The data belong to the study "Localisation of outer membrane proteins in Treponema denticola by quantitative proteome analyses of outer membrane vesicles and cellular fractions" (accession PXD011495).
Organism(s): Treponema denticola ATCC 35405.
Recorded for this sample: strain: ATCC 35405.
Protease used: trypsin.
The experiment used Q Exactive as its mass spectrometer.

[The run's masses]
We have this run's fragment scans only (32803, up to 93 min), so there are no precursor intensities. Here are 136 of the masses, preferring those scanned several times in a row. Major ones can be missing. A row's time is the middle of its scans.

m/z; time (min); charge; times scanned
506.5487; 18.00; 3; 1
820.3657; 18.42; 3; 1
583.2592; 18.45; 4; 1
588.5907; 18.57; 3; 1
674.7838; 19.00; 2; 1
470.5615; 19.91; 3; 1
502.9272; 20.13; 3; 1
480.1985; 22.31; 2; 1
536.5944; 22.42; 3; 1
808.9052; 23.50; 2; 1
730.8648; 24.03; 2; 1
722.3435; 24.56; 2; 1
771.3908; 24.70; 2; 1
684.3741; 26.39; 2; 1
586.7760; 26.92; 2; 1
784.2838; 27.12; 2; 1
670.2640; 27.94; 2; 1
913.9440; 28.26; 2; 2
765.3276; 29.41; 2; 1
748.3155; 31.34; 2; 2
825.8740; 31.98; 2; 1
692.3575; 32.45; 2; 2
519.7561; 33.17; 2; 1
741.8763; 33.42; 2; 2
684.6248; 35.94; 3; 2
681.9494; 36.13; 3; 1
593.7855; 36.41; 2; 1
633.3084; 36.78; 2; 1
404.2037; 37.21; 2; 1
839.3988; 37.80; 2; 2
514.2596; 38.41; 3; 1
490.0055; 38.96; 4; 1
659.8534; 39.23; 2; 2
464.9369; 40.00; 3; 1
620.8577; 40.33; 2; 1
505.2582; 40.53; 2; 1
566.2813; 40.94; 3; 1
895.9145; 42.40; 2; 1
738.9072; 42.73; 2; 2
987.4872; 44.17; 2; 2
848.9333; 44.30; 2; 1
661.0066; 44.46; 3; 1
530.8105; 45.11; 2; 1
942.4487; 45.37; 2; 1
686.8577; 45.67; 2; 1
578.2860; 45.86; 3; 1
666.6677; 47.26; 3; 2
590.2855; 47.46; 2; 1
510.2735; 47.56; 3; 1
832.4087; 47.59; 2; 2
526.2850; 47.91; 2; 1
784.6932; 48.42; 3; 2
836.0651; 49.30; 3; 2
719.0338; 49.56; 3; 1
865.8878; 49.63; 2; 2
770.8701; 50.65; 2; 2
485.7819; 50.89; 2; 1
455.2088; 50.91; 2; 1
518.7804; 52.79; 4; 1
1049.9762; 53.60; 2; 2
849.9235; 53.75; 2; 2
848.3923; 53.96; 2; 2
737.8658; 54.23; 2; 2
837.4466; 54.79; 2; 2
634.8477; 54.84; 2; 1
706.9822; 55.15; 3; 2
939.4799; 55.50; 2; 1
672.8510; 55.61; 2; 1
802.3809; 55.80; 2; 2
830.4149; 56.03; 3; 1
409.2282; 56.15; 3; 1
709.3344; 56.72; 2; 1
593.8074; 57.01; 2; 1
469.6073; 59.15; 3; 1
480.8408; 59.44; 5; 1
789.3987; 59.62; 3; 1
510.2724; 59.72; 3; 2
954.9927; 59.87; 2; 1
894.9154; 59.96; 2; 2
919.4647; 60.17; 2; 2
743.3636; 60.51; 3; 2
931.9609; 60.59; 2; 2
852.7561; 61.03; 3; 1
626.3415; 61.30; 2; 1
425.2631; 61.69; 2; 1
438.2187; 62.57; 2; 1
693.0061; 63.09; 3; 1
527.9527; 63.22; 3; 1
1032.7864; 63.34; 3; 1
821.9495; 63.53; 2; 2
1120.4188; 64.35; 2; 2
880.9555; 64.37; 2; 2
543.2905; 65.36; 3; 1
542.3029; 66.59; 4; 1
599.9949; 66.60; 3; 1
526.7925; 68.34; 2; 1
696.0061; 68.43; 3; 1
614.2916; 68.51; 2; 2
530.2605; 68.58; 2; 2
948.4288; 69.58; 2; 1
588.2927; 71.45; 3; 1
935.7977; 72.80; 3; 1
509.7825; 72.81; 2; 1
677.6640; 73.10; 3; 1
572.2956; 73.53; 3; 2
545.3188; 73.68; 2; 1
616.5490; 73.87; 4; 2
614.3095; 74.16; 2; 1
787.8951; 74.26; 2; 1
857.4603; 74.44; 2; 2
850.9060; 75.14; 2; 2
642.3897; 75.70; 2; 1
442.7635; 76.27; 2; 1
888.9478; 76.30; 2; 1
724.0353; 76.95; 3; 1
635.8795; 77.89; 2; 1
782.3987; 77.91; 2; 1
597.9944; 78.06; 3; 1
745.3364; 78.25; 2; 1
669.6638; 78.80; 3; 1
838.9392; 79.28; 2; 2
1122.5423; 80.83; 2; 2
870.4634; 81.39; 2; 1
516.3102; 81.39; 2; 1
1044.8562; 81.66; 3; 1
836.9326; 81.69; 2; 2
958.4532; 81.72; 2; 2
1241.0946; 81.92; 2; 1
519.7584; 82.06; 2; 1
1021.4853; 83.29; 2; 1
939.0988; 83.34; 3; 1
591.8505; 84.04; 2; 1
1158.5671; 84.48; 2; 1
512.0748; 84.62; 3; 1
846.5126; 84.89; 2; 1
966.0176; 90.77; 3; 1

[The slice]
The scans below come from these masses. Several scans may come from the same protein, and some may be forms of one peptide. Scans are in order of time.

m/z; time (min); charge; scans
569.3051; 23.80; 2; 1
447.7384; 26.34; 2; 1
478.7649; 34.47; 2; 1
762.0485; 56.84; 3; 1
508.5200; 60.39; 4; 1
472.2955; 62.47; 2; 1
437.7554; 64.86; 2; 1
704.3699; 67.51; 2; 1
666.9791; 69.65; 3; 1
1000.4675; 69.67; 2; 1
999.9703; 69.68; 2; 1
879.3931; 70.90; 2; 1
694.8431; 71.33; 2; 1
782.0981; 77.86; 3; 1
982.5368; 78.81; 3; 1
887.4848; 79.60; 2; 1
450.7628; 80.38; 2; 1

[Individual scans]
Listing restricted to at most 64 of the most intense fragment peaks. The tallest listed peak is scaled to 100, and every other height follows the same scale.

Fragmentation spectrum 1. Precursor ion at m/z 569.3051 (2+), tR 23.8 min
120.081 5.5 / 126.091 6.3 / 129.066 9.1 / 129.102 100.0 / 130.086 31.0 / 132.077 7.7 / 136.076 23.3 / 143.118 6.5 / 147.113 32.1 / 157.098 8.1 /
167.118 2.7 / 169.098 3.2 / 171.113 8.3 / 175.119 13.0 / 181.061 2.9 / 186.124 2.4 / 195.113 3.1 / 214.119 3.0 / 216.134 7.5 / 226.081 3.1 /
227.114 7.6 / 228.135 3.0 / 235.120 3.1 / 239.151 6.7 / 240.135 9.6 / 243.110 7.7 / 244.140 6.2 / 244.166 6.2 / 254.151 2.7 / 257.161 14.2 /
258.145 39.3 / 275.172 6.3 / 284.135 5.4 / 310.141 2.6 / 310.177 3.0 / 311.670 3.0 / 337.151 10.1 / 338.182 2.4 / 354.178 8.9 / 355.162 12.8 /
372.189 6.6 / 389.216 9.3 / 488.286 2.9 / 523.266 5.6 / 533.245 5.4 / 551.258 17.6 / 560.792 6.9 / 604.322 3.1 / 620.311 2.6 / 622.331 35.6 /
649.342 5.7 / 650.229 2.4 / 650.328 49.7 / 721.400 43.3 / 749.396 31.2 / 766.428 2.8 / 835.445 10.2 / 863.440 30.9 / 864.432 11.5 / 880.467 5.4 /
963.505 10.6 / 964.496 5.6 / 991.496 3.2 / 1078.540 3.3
Hits: {"SRGYSVVNQK": "high, 99%"}
Peak identities: y1-18 (129.102) | y1-17 (130.086) | imm Y (136.076) | y1 (147.113) | int(VN-28) (186.124) | int(VN) (214.119) | b2-17 (227.114) | int(NQ) (243.110) | b2 (244.140) | y2-18 (257.161) | y2-17 (258.145) | y2 (275.172) | b3-17 (284.135) | y3-17 (372.189) | y3 (389.216) | y4 (488.286) | a5 (523.266) | b5-18 (533.245) | b5 (551.258) | parent-17^2 (560.792) | a6 (622.331) | b6 (650.328) | a7 (721.400) | b7 (749.396) | a8 (835.445) | b8 (863.440) | a9 (963.505) | b9 (991.496)

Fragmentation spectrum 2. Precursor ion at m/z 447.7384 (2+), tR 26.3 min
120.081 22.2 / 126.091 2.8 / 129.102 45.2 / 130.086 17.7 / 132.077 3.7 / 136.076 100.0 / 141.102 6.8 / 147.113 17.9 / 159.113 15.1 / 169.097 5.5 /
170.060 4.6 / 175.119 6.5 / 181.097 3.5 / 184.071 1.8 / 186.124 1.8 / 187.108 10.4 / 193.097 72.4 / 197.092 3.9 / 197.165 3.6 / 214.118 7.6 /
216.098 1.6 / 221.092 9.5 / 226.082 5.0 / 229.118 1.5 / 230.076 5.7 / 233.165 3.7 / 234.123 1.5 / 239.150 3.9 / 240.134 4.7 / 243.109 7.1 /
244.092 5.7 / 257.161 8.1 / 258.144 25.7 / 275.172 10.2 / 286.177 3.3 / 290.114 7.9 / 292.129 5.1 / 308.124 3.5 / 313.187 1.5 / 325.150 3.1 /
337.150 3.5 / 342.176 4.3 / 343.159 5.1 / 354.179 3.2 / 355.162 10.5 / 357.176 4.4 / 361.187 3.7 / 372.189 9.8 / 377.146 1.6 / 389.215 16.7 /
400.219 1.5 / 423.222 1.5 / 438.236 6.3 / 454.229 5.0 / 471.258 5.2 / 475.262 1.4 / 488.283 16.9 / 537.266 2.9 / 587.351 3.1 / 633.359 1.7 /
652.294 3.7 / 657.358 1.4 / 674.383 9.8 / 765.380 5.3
Relative to scan 1, the neutral mass is about 243.13 Da lighter. Recurring here: that scan's y1, y2, y3 and y4. Shifted by that mass: that scan's b5 to 308.124 (b3 here).
Hits: {"GYSVVNQK": "high, 99%"}
Peak identities: y1-18 (129.102) | y1-17 (130.086) | imm Y (136.076) | y1 (147.113) | int(SV-28) (159.113) | int(SV-18) (169.097) | int(VN-28) (186.124) | int(SV) (187.108) | a2 (193.097) | int(VN) (214.118) | b2 (221.092) | int(NQ) (243.109) | y2-18 (257.161) | y2-17 (258.144) | y2 (275.172) | int(SVV) (286.177) | b3-18 (290.114) | b3 (308.124) | int(VVN) (313.187) | int(VNQ) (342.176) | y3-17 (372.189) | y3 (389.215) | int(SVVN) (400.219) | y4-17 (471.258) | y4 (488.283) | y5 (587.351) | y6-17 (657.358) | y6 (674.383)

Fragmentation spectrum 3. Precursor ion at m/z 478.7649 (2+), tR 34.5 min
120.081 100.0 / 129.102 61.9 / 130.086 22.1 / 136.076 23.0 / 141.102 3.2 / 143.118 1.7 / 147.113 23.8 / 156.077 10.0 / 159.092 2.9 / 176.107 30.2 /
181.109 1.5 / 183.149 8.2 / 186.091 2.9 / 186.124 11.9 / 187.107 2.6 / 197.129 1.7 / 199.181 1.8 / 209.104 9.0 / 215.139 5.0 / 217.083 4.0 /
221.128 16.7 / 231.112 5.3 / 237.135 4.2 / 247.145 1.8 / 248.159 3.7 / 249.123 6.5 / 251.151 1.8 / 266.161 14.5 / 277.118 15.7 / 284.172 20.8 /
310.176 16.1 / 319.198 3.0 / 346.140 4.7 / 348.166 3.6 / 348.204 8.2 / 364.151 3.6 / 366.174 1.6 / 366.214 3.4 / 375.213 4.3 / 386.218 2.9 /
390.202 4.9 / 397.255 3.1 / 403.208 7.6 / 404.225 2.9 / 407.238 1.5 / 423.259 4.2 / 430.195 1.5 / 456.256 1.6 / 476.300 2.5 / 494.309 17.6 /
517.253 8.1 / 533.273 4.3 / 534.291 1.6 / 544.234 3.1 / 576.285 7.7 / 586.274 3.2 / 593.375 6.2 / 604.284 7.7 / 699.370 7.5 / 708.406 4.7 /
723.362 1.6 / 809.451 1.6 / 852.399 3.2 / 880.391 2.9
Hits: {"FTDVPLHK": "high, 99%"}
Peak identities: imm F (120.081) | y1-18 (129.102) | y1-17 (130.086) | y1 (147.113) | int(VP) (197.129) | int(TD) (217.083) | a2 (221.128) | b2-18 (231.112) | b2 (249.123) | int(LH) (251.151) | y2-18 (266.161) | y2 (284.172) | b3-18 (346.140) | int(PLH) (348.204) | b3 (364.151) | y3 (397.255) | y4-18 (476.300) | y4 (494.309) | y5 (593.375) | y6 (708.406) | y7 (809.451)

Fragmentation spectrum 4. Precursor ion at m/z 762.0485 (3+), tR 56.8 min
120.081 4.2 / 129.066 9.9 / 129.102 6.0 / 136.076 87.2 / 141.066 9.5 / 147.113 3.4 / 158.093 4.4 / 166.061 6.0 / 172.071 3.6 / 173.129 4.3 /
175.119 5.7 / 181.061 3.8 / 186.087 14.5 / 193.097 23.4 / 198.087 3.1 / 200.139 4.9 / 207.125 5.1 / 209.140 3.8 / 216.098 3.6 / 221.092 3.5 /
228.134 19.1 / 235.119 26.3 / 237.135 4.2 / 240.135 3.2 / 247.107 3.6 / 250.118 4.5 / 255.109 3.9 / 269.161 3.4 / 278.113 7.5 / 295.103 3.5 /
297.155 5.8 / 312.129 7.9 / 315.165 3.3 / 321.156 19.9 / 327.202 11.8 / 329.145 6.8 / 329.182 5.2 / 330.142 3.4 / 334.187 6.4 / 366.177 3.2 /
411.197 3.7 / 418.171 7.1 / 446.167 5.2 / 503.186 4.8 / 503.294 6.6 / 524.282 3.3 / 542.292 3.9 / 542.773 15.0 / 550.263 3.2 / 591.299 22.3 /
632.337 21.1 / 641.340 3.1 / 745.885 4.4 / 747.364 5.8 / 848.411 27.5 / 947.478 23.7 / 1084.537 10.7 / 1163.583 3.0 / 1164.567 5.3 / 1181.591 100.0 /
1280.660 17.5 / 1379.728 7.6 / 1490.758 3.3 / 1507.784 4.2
Hits: {"AGGYNGGTVQVVPHVTDEIQSR": "high, 99%"}
Peak identities: b2 (129.066) | imm Y (136.076) | a3 (158.093) | int(NG) (172.071) | y1 (175.119) | b3 (186.087) | int(GY-28) (193.097) | int(QS-18) (198.087) | int(VQ-28) (200.139) | int(PH-28) (207.125) | int(HV-28) (209.140) | int(QS) (216.098) | int(GY) (221.092) | int(VQ) (228.134) | int(PH) (235.119) | int(HV) (237.135) | int(YN-28) (250.118) | int(YN) (278.113) | int(GGTV) (315.165) | int(VQV) (327.202) | int(TVQ) (329.182) | int(NGGT) (330.142) | int(VPH) (334.187) | b5-17 (446.167) | b6-17 (503.186) | y4 (503.294) | y9^2 (542.773) | int(PHVTD) (550.263) | y10^2 (591.299) | y5 (632.337) | y13-17^2 (745.885) | y6 (747.364) | y7 (848.411) | y8 (947.478) | y9 (1084.537) | y10-18 (1163.583) | y10-17 (1164.567) | y10 (1181.591) | y11 (1280.660) | y12 (1379.728) | y13-17 (1490.758) | y13 (1507.784)

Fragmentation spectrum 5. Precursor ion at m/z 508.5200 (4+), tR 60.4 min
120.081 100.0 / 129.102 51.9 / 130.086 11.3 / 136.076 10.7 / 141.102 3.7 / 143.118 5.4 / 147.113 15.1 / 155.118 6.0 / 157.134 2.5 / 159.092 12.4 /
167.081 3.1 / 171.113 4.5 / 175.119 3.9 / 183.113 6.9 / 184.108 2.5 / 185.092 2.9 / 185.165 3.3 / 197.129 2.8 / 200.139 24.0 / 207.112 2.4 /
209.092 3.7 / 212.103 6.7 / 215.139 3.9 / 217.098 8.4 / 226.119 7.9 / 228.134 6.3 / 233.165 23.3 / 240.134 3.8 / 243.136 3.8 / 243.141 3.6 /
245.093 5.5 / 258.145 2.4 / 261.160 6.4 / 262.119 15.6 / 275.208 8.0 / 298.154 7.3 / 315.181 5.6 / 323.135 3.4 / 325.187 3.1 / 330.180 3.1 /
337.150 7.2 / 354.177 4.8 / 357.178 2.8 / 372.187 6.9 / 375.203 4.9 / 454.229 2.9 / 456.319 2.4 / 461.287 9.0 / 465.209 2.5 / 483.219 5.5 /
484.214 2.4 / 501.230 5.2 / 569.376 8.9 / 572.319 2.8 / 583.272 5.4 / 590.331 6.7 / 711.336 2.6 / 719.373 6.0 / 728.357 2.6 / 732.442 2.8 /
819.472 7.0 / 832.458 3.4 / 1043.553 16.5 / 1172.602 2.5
Hits: {"LFNIENKEPNLEEWKK": "high, 99%"}
Peak identities: imm F (120.081) | y1-18 (129.102) | y1-17 (130.086) | y1 (147.113) | imm W (159.092) | int(PN-28) (184.108) | int(NI-28) (200.139) | int(PN) (212.103) | int(IE-28) (215.139) | int(NI) (228.134) | a2 (233.165) | int(KE-18) (240.134) | int(IE) (243.136) | int(KE) (258.145) | b2 (261.160) | int(FN) (262.119) | y2 (275.208) | int(WK) (315.181) | int(PNL) (325.187) | int(ENK-18) (354.177) | int(NIE) (357.178) | int(ENK) (372.187) | b3 (375.203) | int(EPNL) (454.229) | y3 (461.287) | int(ENKE) (501.230) | y4-18 (572.319) | int(PNLEE) (583.272) | y4 (590.331) | y5 (719.373) | y6 (832.458) | y8 (1043.553) | y9 (1172.602)

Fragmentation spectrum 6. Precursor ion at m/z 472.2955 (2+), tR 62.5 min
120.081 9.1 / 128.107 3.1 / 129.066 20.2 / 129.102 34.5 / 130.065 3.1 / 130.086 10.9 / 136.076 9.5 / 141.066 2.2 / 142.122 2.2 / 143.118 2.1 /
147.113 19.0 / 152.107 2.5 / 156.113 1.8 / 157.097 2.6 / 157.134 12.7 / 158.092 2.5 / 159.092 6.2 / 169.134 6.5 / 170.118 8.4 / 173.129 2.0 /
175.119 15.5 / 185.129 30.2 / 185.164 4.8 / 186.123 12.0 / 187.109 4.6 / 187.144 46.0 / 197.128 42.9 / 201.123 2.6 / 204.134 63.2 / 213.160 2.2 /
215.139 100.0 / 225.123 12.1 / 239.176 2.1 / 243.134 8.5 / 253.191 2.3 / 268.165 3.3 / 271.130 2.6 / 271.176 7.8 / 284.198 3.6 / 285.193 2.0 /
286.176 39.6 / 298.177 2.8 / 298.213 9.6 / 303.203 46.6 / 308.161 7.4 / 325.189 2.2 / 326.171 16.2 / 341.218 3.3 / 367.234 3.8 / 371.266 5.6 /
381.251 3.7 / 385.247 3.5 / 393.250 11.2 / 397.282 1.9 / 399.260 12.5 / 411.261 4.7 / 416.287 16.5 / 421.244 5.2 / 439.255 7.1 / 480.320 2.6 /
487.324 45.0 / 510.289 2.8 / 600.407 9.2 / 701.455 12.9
Hits: {"EITIALVGK": "high, 99%"}
Peak identities: y1-18 (129.102) | y1-17 (130.086) | y1 (147.113) | int(VG) (157.097) | int(IA-28) (157.134) | int(IA) (185.129) | int(LV-28) (185.164) | y2-18 (186.123) | y2-17 (187.109) | y2 (204.134) | int(LV) (213.160) | a2 (215.139) | b2-18 (225.123) | b2 (243.134) | int(ALV) (284.198) | y3-18 (285.193) | y3-17 (286.176) | int(IAL) (298.213) | y3 (303.203) | b3-18 (326.171) | int(ALVG) (341.218) | int(IALV) (397.282) | y4-17 (399.260) | y4 (416.287) | b4-18 (439.255) | y5 (487.324) | b5-18 (510.289) | y6 (600.407) | y7 (701.455)

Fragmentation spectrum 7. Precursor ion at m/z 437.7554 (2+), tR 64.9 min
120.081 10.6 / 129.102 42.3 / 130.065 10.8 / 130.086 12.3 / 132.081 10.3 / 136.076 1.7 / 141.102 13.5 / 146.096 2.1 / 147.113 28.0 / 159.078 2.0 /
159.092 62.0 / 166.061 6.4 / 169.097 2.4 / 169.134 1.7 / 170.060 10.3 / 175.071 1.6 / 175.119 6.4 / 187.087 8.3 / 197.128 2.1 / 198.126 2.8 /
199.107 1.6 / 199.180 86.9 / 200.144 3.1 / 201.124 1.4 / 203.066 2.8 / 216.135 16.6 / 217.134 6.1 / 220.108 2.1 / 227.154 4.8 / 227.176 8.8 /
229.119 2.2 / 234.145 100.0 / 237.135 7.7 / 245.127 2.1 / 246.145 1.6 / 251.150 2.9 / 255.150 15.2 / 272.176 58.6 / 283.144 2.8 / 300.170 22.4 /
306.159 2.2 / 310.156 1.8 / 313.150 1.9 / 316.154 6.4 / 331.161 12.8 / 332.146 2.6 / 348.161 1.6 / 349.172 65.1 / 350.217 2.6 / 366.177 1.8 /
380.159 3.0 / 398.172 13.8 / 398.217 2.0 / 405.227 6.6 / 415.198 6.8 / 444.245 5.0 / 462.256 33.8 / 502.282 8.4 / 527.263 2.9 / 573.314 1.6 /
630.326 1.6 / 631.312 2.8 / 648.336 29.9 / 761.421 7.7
Hits: {"LLWIDSK": "high, 99%"}
Peak identities: y1-18 (129.102) | y1-17 (130.086) | y1 (147.113) | imm W (159.092) | int(DS-28) (175.071) | a2 (199.180) | int(ID-28) (201.124) | int(DS) (203.066) | y2-18 (216.135) | b2 (227.176) | int(ID) (229.119) | y2 (234.145) | int(LW-28) (272.176) | int(LW) (300.170) | y5-17^2 (316.154) | y3-18 (331.161) | y3-17 (332.146) | y3 (349.172) | int(WID) (415.198) | y4-18 (444.245) | y4 (462.256) | y5-18 (630.326) | y5-17 (631.312) | y5 (648.336) | y6 (761.421)
Looks chimeric with: FLHELVAPVMR/3 at m/z 437.91, with y1 (175.119) | y2 (306.159) | b3 (398.217) | y3 (405.227) | y4 (502.282) | b4 (527.263) | y5 (573.314)

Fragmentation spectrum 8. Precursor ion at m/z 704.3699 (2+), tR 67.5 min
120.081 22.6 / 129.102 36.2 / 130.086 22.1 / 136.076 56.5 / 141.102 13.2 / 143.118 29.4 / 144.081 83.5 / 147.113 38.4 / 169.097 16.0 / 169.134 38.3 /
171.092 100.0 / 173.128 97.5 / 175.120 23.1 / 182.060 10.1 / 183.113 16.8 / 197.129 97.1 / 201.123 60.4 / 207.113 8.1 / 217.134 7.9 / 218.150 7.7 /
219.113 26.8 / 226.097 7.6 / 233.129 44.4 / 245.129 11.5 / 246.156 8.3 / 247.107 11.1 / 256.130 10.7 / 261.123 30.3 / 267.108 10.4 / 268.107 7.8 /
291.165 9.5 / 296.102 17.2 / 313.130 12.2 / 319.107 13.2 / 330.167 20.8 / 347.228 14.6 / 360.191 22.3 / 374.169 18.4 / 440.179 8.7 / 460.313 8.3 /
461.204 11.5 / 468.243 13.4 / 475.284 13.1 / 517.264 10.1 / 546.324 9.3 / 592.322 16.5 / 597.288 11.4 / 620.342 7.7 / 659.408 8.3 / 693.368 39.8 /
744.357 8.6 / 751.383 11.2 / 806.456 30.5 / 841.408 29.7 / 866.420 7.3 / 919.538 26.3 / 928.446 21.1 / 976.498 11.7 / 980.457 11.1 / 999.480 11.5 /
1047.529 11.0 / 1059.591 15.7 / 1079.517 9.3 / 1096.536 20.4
Hits: {"GINGM[+15.9949]LLTAQFAR": "medium, 75%", "something else": "very low, 25%"}
Peak identities: imm F (120.081) | a2 (143.118) | y1 (175.120) | y2 (246.156) | y5 (592.322) | y6 (693.368) | y7 (806.456) | y8 (919.538) | y10-64 (1059.591)
Looks chimeric with: SLEVNDMC[+57.0215]LSIK/2 at m/z 704.84, with y1 (147.113) | b2 (201.123) | b3 (330.167) | y3 (347.228) | y4 (460.313) | y5 (620.342) | y6 (751.383) | y8 (980.457)

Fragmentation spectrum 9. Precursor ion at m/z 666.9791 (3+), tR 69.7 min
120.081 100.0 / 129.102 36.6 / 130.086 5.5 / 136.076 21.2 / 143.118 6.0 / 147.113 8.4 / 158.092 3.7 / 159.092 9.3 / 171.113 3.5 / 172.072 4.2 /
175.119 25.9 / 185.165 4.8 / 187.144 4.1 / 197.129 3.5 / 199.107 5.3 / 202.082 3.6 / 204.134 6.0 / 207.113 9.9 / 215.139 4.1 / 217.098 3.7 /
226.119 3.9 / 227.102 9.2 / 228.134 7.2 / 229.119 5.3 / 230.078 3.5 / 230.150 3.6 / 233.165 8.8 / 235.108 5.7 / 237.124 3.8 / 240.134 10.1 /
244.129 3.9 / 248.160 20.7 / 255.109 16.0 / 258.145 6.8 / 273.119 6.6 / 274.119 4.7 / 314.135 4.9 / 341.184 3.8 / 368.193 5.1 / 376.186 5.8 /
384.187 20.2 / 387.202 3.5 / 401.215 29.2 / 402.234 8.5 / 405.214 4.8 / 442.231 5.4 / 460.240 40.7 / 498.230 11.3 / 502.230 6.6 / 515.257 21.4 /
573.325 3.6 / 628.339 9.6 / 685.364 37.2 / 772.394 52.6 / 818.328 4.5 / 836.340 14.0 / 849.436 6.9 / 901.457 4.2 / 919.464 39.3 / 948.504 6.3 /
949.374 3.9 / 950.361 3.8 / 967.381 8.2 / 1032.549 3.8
Hits: {"EKFDNSDMIFSGLNPER": "high, 99%"}
Peak identities: imm F (120.081) | int(GL-28) (143.118) | y1-17 (158.092) | int(GL) (171.113) | y1 (175.119) | int(PE-28) (199.107) | int(NS) (202.082) | int(FS-28) (207.113) | int(FS-18) (217.098) | int(PE) (227.102) | int(LN) (228.134) | int(DN) (230.078) | a2 (230.150) | int(FS) (235.108) | b2-18 (240.134) | b2 (258.145) | y3-17 (384.187) | b3-18 (387.202) | y3 (401.215) | b3 (405.214) | y8^2 (460.240) | y4-17 (498.230) | b4-18 (502.230) | y4 (515.257) | y5 (628.339) | y6 (685.364) | y7 (772.394) | b7-18 (818.328) | b7 (836.340) | y8-18 (901.457) | y8 (919.464) | b8-18 (949.374) | b8-17 (950.361) | b8 (967.381) | y9 (1032.549)

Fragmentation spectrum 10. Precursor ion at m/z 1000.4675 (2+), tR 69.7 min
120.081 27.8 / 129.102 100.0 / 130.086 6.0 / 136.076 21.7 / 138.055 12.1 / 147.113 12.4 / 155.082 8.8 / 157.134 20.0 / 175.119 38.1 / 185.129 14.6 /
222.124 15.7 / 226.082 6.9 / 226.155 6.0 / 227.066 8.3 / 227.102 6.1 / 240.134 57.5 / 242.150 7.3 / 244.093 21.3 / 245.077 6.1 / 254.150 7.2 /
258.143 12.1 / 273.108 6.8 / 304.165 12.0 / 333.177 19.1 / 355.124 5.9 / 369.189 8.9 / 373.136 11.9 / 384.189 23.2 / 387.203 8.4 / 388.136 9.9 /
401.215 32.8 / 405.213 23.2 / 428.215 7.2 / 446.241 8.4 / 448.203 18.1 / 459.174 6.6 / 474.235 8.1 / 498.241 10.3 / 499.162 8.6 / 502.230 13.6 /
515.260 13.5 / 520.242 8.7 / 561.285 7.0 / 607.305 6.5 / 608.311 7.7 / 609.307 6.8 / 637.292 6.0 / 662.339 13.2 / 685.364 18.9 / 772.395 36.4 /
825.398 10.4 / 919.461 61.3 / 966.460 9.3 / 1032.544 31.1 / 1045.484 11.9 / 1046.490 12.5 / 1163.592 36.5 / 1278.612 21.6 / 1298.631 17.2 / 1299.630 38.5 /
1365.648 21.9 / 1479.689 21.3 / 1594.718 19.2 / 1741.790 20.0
Hits: {"EKFDNSDMIFSGLNPER at M+1": "high, 99%"}
Peak identities: imm F (120.081) | y1 (175.119) | int(PE) (227.102) | b2-18 (240.134) | b2 (258.143) | y2 (304.165) | y3-17 (384.189) | b3-18 (387.203) | y3 (401.215) | b3 (405.213) | b4-18 (502.230) | y4 (515.260) | b4 (520.242) | y6 (685.364) | y7 (772.395) | y8 (919.461) | y9 (1032.544) | y10 (1163.592) | y11 (1278.612) | y12 (1365.648) | y13 (1479.689) | y14 (1594.718) | y15 (1741.790)

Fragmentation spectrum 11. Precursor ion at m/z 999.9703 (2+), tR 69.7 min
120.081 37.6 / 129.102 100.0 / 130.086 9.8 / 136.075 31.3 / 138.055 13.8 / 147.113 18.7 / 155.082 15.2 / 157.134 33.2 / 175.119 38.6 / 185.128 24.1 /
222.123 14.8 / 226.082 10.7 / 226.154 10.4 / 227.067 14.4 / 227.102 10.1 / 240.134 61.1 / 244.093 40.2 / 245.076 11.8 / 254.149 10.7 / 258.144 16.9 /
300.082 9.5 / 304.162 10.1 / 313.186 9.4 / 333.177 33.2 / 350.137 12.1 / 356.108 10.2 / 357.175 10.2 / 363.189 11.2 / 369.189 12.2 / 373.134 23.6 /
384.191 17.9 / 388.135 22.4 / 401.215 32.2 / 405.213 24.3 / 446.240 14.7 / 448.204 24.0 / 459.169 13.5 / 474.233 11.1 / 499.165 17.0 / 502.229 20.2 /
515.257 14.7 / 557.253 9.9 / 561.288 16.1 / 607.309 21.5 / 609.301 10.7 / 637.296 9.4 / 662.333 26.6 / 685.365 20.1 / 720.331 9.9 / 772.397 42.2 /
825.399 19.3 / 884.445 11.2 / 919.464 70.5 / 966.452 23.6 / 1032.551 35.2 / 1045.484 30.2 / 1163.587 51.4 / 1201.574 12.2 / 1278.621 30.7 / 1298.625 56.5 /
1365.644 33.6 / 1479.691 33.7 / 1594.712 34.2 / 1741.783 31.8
The same neutral mass as scan 9, at another charge and at about the same time. Shared peaks include that scan's b3, y1, y3, y4, y6, y7, y8 and y9.
Hits: {"EKFDNSDMIFSGLNPER": "fairly high, 90%"}
Peak identities: imm F (120.081) | y1 (175.119) | int(PE) (227.102) | b2-18 (240.134) | b2 (258.144) | y2 (304.162) | y3-17 (384.191) | y3 (401.215) | b3 (405.213) | b4-18 (502.229) | y4 (515.257) | y6 (685.365) | y7 (772.397) | y8 (919.464) | y9 (1032.551) | y10 (1163.587) | y11 (1278.621) | y12 (1365.644) | y13 (1479.691) | y14 (1594.712) | y15 (1741.783)

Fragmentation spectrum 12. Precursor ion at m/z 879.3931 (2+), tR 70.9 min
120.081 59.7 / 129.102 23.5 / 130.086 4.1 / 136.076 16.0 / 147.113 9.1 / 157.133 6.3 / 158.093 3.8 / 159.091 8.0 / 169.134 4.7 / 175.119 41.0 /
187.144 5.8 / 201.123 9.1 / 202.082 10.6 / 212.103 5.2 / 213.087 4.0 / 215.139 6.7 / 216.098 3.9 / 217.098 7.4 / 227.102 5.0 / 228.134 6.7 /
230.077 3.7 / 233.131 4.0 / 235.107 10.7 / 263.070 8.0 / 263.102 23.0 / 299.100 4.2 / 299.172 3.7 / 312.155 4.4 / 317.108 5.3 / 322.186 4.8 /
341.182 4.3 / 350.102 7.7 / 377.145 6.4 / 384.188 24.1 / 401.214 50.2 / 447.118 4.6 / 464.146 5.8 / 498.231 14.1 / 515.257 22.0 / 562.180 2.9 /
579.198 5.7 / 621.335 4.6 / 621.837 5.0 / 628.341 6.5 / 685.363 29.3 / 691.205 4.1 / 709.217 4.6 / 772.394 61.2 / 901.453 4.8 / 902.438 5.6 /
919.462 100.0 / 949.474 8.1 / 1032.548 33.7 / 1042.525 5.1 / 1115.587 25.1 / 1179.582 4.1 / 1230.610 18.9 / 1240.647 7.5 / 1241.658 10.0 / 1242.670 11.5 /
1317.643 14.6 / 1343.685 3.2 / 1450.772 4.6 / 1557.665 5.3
Compared with scan 9, this peptide measures about 241.14 Da lighter. Recurring here: scan 9's y1, y3, y4, y5, y6, y7, y8 and y9.
Hits: {"FDNSDM[+15.9949]IFSGLNPER": "high, 99%"}
Peak identities: imm F (120.081) | y1-17 (158.093) | y1 (175.119) | int(NS) (202.082) | int(NP) (212.103) | int(PE) (227.102) | int(LN) (228.134) | int(DN) (230.077) | a2 (235.107) | int(DM[+15.9949]) (263.070) | b2 (263.102) | int(DNS-18) (299.100) | int(DNS) (317.108) | int(SDM[+15.9949]) (350.102) | b3 (377.145) | y3-17 (384.188) | y3 (401.214) | int(NSDM[+15.9949]) (464.146) | y4-17 (498.231) | y4 (515.257) | b5-17 (562.180) | y5 (628.341) | y6 (685.363) | b6-17 (709.217) | y7 (772.394) | y8-18 (901.453) | y8-17 (902.438) | y8 (919.462) | y9 (1032.548) | y10-64 (1115.587) | y10 (1179.582) | y11-64 (1230.610) | y12-64 (1317.643)

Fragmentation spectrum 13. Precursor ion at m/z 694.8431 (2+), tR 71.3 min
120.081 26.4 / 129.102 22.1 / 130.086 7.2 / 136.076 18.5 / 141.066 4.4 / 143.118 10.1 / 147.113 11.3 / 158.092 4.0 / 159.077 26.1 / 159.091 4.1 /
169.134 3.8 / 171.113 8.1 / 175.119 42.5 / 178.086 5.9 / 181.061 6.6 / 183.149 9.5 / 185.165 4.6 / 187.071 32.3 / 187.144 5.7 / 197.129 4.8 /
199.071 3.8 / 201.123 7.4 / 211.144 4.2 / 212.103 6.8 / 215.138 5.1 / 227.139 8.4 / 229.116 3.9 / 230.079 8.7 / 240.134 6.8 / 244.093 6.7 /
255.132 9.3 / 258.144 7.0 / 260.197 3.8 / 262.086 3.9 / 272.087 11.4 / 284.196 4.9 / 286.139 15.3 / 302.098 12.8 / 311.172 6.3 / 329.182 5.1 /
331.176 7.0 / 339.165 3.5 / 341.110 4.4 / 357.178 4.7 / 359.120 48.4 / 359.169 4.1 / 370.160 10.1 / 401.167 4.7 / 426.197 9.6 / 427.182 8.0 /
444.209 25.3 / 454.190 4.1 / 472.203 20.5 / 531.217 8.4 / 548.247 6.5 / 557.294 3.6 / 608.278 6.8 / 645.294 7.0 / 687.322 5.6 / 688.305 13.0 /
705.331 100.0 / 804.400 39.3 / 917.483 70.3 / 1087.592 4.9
Hits: {"DADGIIVPGGFGDR": "high, 99%"}
Peak identities: imm F (120.081) | int(GI-28) (143.118) | y1-17 (158.092) | a2 (159.077) | int(VP-28) (169.134) | int(GI) (171.113) | y1 (175.119) | b2 (187.071) | int(VP) (197.129) | int(PGG) (212.103) | int(ADG) (244.093) | int(GII) (284.196) | int(DGI) (286.139) | b3 (302.098) | int(VPGG) (311.172) | b4-18 (341.110) | int(ADGI) (357.178) | b4 (359.120) | int(PGGF) (359.169) | a5 (444.209) | b5-18 (454.190) | b5 (472.203) | int(PGGFGD) (531.217) | y6 (608.278) | y7-18 (687.322) | y7-17 (688.305) | y7 (705.331) | y8 (804.400) | y9 (917.483) | y11 (1087.592)

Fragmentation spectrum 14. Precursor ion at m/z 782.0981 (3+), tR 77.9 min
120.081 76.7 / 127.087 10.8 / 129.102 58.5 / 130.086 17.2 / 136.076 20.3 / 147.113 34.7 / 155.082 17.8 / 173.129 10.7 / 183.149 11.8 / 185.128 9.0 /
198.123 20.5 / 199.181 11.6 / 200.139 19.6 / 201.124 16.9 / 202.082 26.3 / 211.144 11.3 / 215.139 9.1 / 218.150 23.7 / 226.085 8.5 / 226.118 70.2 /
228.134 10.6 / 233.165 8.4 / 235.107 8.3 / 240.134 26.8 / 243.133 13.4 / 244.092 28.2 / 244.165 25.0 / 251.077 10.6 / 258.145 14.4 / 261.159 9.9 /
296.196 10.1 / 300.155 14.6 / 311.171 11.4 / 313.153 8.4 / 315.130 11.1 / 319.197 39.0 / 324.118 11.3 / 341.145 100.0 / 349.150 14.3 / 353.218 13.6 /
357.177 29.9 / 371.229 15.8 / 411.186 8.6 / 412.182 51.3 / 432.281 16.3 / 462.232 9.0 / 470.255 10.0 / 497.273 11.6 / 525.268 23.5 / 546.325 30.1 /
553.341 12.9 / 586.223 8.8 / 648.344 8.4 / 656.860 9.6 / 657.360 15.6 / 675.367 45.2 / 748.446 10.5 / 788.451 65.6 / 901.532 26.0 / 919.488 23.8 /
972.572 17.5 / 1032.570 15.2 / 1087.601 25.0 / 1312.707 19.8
Hits: {"EKLSLFSNIPQDAIIENLTAK": "high, 99%"}
Peak identities: imm F (120.081) | y1-18 (129.102) | y1-17 (130.086) | y1 (147.113) | int(IP-28) (183.149) | int(AI) (185.128) | int(PQ-28) (198.123) | y2-18 (200.139) | y2-17 (201.124) | int(SN) (202.082) | int(IP) (211.144) | int(LT) (215.139) | y2 (218.150) | int(PQ) (226.118) | int(NI) (228.134) | int(LF-28) (233.165) | int(FS) (235.107) | b2-18 (240.134) | int(IE) (243.133) | int(QD) (244.092) | b2 (258.145) | int(LF) (261.159) | int(DAI) (300.155) | int(QDA) (315.130) | y3 (319.197) | int(PQD) (341.145) | int(FSN) (349.150) | b3-18 (353.218) | int(IEN) (357.177) | b3 (371.229) | int(PQDA) (412.182) | y4 (432.281) | int(LFSN) (462.232) | int(PQDAI) (525.268) | y5 (546.325) | y12-17^2 (648.344) | y12^2 (656.860) | y6-18 (657.360) | y6 (675.367) | y7 (788.451) | y8 (901.532) | b8 (919.488) | y9 (972.572) | b9 (1032.570) | y10 (1087.601) | y12 (1312.707)

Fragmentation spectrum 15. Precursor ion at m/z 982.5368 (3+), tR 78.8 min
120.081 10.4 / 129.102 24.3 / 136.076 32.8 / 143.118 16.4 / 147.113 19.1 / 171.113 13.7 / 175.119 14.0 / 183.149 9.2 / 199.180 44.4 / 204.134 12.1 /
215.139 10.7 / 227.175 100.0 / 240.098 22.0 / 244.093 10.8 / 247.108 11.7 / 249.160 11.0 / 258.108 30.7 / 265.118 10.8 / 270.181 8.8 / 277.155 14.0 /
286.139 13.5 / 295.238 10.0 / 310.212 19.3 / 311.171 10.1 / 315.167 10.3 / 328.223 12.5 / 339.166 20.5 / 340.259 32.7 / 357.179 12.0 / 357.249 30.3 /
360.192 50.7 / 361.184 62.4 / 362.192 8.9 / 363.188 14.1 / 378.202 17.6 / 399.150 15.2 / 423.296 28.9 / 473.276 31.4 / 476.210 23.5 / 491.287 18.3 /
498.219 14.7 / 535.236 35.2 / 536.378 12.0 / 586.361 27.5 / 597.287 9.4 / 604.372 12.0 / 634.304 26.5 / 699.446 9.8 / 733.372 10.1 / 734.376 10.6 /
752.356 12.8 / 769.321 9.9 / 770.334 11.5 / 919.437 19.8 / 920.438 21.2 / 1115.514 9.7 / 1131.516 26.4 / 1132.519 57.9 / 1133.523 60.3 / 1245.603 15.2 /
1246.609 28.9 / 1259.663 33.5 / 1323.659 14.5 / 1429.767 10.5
Hits: not identified

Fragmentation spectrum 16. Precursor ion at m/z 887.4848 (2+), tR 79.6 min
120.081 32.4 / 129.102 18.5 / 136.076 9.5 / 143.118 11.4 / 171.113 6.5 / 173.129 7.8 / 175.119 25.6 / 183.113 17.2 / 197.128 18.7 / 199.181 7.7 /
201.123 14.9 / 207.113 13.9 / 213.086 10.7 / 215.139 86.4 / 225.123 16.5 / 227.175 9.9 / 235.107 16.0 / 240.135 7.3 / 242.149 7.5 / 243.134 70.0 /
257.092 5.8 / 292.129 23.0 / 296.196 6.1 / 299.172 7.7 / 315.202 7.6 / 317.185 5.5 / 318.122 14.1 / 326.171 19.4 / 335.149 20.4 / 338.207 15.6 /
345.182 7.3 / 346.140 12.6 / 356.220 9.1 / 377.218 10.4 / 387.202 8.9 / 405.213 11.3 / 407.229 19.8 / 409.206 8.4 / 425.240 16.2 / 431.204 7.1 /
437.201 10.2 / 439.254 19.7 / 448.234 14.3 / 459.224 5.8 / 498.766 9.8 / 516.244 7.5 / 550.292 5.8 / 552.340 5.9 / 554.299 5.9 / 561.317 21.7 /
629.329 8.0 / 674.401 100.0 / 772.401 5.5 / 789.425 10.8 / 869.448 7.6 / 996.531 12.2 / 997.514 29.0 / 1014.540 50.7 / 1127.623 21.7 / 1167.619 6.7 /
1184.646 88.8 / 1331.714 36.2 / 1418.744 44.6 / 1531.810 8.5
Hits: {"ELLSFGIQPDILIC[+57.0215]R": "high, 99%"}
Peak identities: imm F (120.081) | int(GI-28) (143.118) | int(GI) (171.113) | int(LS-28) (173.129) | y1 (175.119) | int(LS-18) (183.113) | int(LL-28) (199.181) | int(LS) (201.123) | int(SF-28) (207.113) | int(PD) (213.086) | a2 (215.139) | b2-18 (225.123) | int(LL) (227.175) | int(SF) (235.107) | int(IQ) (242.149) | b2 (243.134) | int(SFG) (292.129) | int(GIQ) (299.172) | y2-17 (318.122) | int(PDI) (326.171) | y2 (335.149) | b3-18 (338.207) | b3 (356.220) | int(LSFG) (405.213) | b4-18 (425.240) | y3-17 (431.204) | int(PDIL) (439.254) | y3 (448.234) | y8-18^2 (498.766) | int(PDILI) (552.340) | y4 (561.317) | b6-18 (629.329) | y5 (674.401) | y6-17 (772.401) | y6 (789.425) | y7-17 (869.448) | y8-18 (996.531) | y8-17 (997.514) | y8 (1014.540) | y9 (1127.623) | y10-17 (1167.619) | y10 (1184.646) | y11 (1331.714) | y12 (1418.744)

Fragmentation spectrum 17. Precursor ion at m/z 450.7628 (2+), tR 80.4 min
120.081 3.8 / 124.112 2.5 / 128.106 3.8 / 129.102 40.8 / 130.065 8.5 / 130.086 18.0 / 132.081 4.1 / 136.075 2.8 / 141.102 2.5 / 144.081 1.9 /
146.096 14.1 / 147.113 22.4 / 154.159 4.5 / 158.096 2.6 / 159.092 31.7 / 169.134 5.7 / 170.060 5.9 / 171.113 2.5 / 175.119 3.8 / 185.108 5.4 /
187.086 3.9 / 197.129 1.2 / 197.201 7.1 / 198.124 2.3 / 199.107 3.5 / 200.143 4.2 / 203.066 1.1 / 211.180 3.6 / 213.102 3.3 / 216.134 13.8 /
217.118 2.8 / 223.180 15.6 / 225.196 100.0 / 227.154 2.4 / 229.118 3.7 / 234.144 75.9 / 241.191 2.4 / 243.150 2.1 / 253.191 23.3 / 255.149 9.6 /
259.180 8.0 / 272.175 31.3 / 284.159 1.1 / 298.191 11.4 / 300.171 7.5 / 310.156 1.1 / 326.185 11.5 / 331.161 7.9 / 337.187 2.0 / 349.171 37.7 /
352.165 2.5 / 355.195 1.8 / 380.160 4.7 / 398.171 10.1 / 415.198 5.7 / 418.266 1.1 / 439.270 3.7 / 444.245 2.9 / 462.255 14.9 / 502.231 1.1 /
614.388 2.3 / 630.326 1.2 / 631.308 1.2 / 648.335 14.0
Against scan 7, this peptide measures about 26.01 Da heavier. Recurring here: scan 7's y1, y2, y3, y4 and y5. Moved by the same mass: scan 7's b2 to 253.191.
Hits: {"[+26.0157]-LLWIDSK": "fairly high, 90%"}
Peak identities: y1-18 (129.102) | y1-17 (130.086) | y1 (147.113) | imm W (159.092) | int(DS) (203.066) | y2-18 (216.134) | y2-17 (217.118) | a2 (225.196) | int(ID) (229.118) | y2 (234.144) | b2 (253.191) | int(LW-28) (272.175) | int(LW) (300.171) | y3-18 (331.161) | y3 (349.171) | int(WID) (415.198) | b3 (439.270) | y4-18 (444.245) | y4 (462.255) | int(WIDS) (502.231) | y5-18 (630.326) | y5-17 (631.308) | y5 (648.335)

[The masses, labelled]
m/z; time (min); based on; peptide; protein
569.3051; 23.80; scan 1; SRGYSVVNQK; pyrG
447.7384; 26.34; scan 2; GYSVVNQK; pyrG
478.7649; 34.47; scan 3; FTDVPLHK; pyrG
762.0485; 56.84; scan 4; AGGYNGGTVQVVPHVTDEIQSR; pyrG
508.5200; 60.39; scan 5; LFNIENKEPNLEEWKK; pyrG
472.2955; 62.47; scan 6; EITIALVGK; pyrG
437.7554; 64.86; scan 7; LLWIDSK; pyrG
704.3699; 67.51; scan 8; GINGM[+15.9949]LLTAQFAR (uncertain); pyrG, if the peptide is right
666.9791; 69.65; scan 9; EKFDNSDMIFSGLNPER; pyrG
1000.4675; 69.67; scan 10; EKFDNSDMIFSGLNPER at M+1; pyrG
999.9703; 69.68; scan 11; EKFDNSDMIFSGLNPER; pyrG
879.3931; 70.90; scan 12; FDNSDM[+15.9949]IFSGLNPER; pyrG
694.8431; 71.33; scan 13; DADGIIVPGGFGDR; pyrG
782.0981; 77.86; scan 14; EKLSLFSNIPQDAIIENLTAK; pyrG
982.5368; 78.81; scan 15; unlabelled; -
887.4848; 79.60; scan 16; ELLSFGIQPDILIC[+57.0215]R; pyrG
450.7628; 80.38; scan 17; [+26.0157]-LLWIDSK; pyrG

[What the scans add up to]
- Scans 1, 2, 3, 4, 5, 6, 7, 9, 10, 11, 12, 13, 14, 16 and 17: 12 peptides of CTP synthase (pyrG, Q73J84). These scans cover residues 31-40, 79-86, 105-126, 199-213, 224-244, 265-280, 291-299, 327-333, 347-360 and 472-488 of its 536 residues. Scan 8 may belong here too.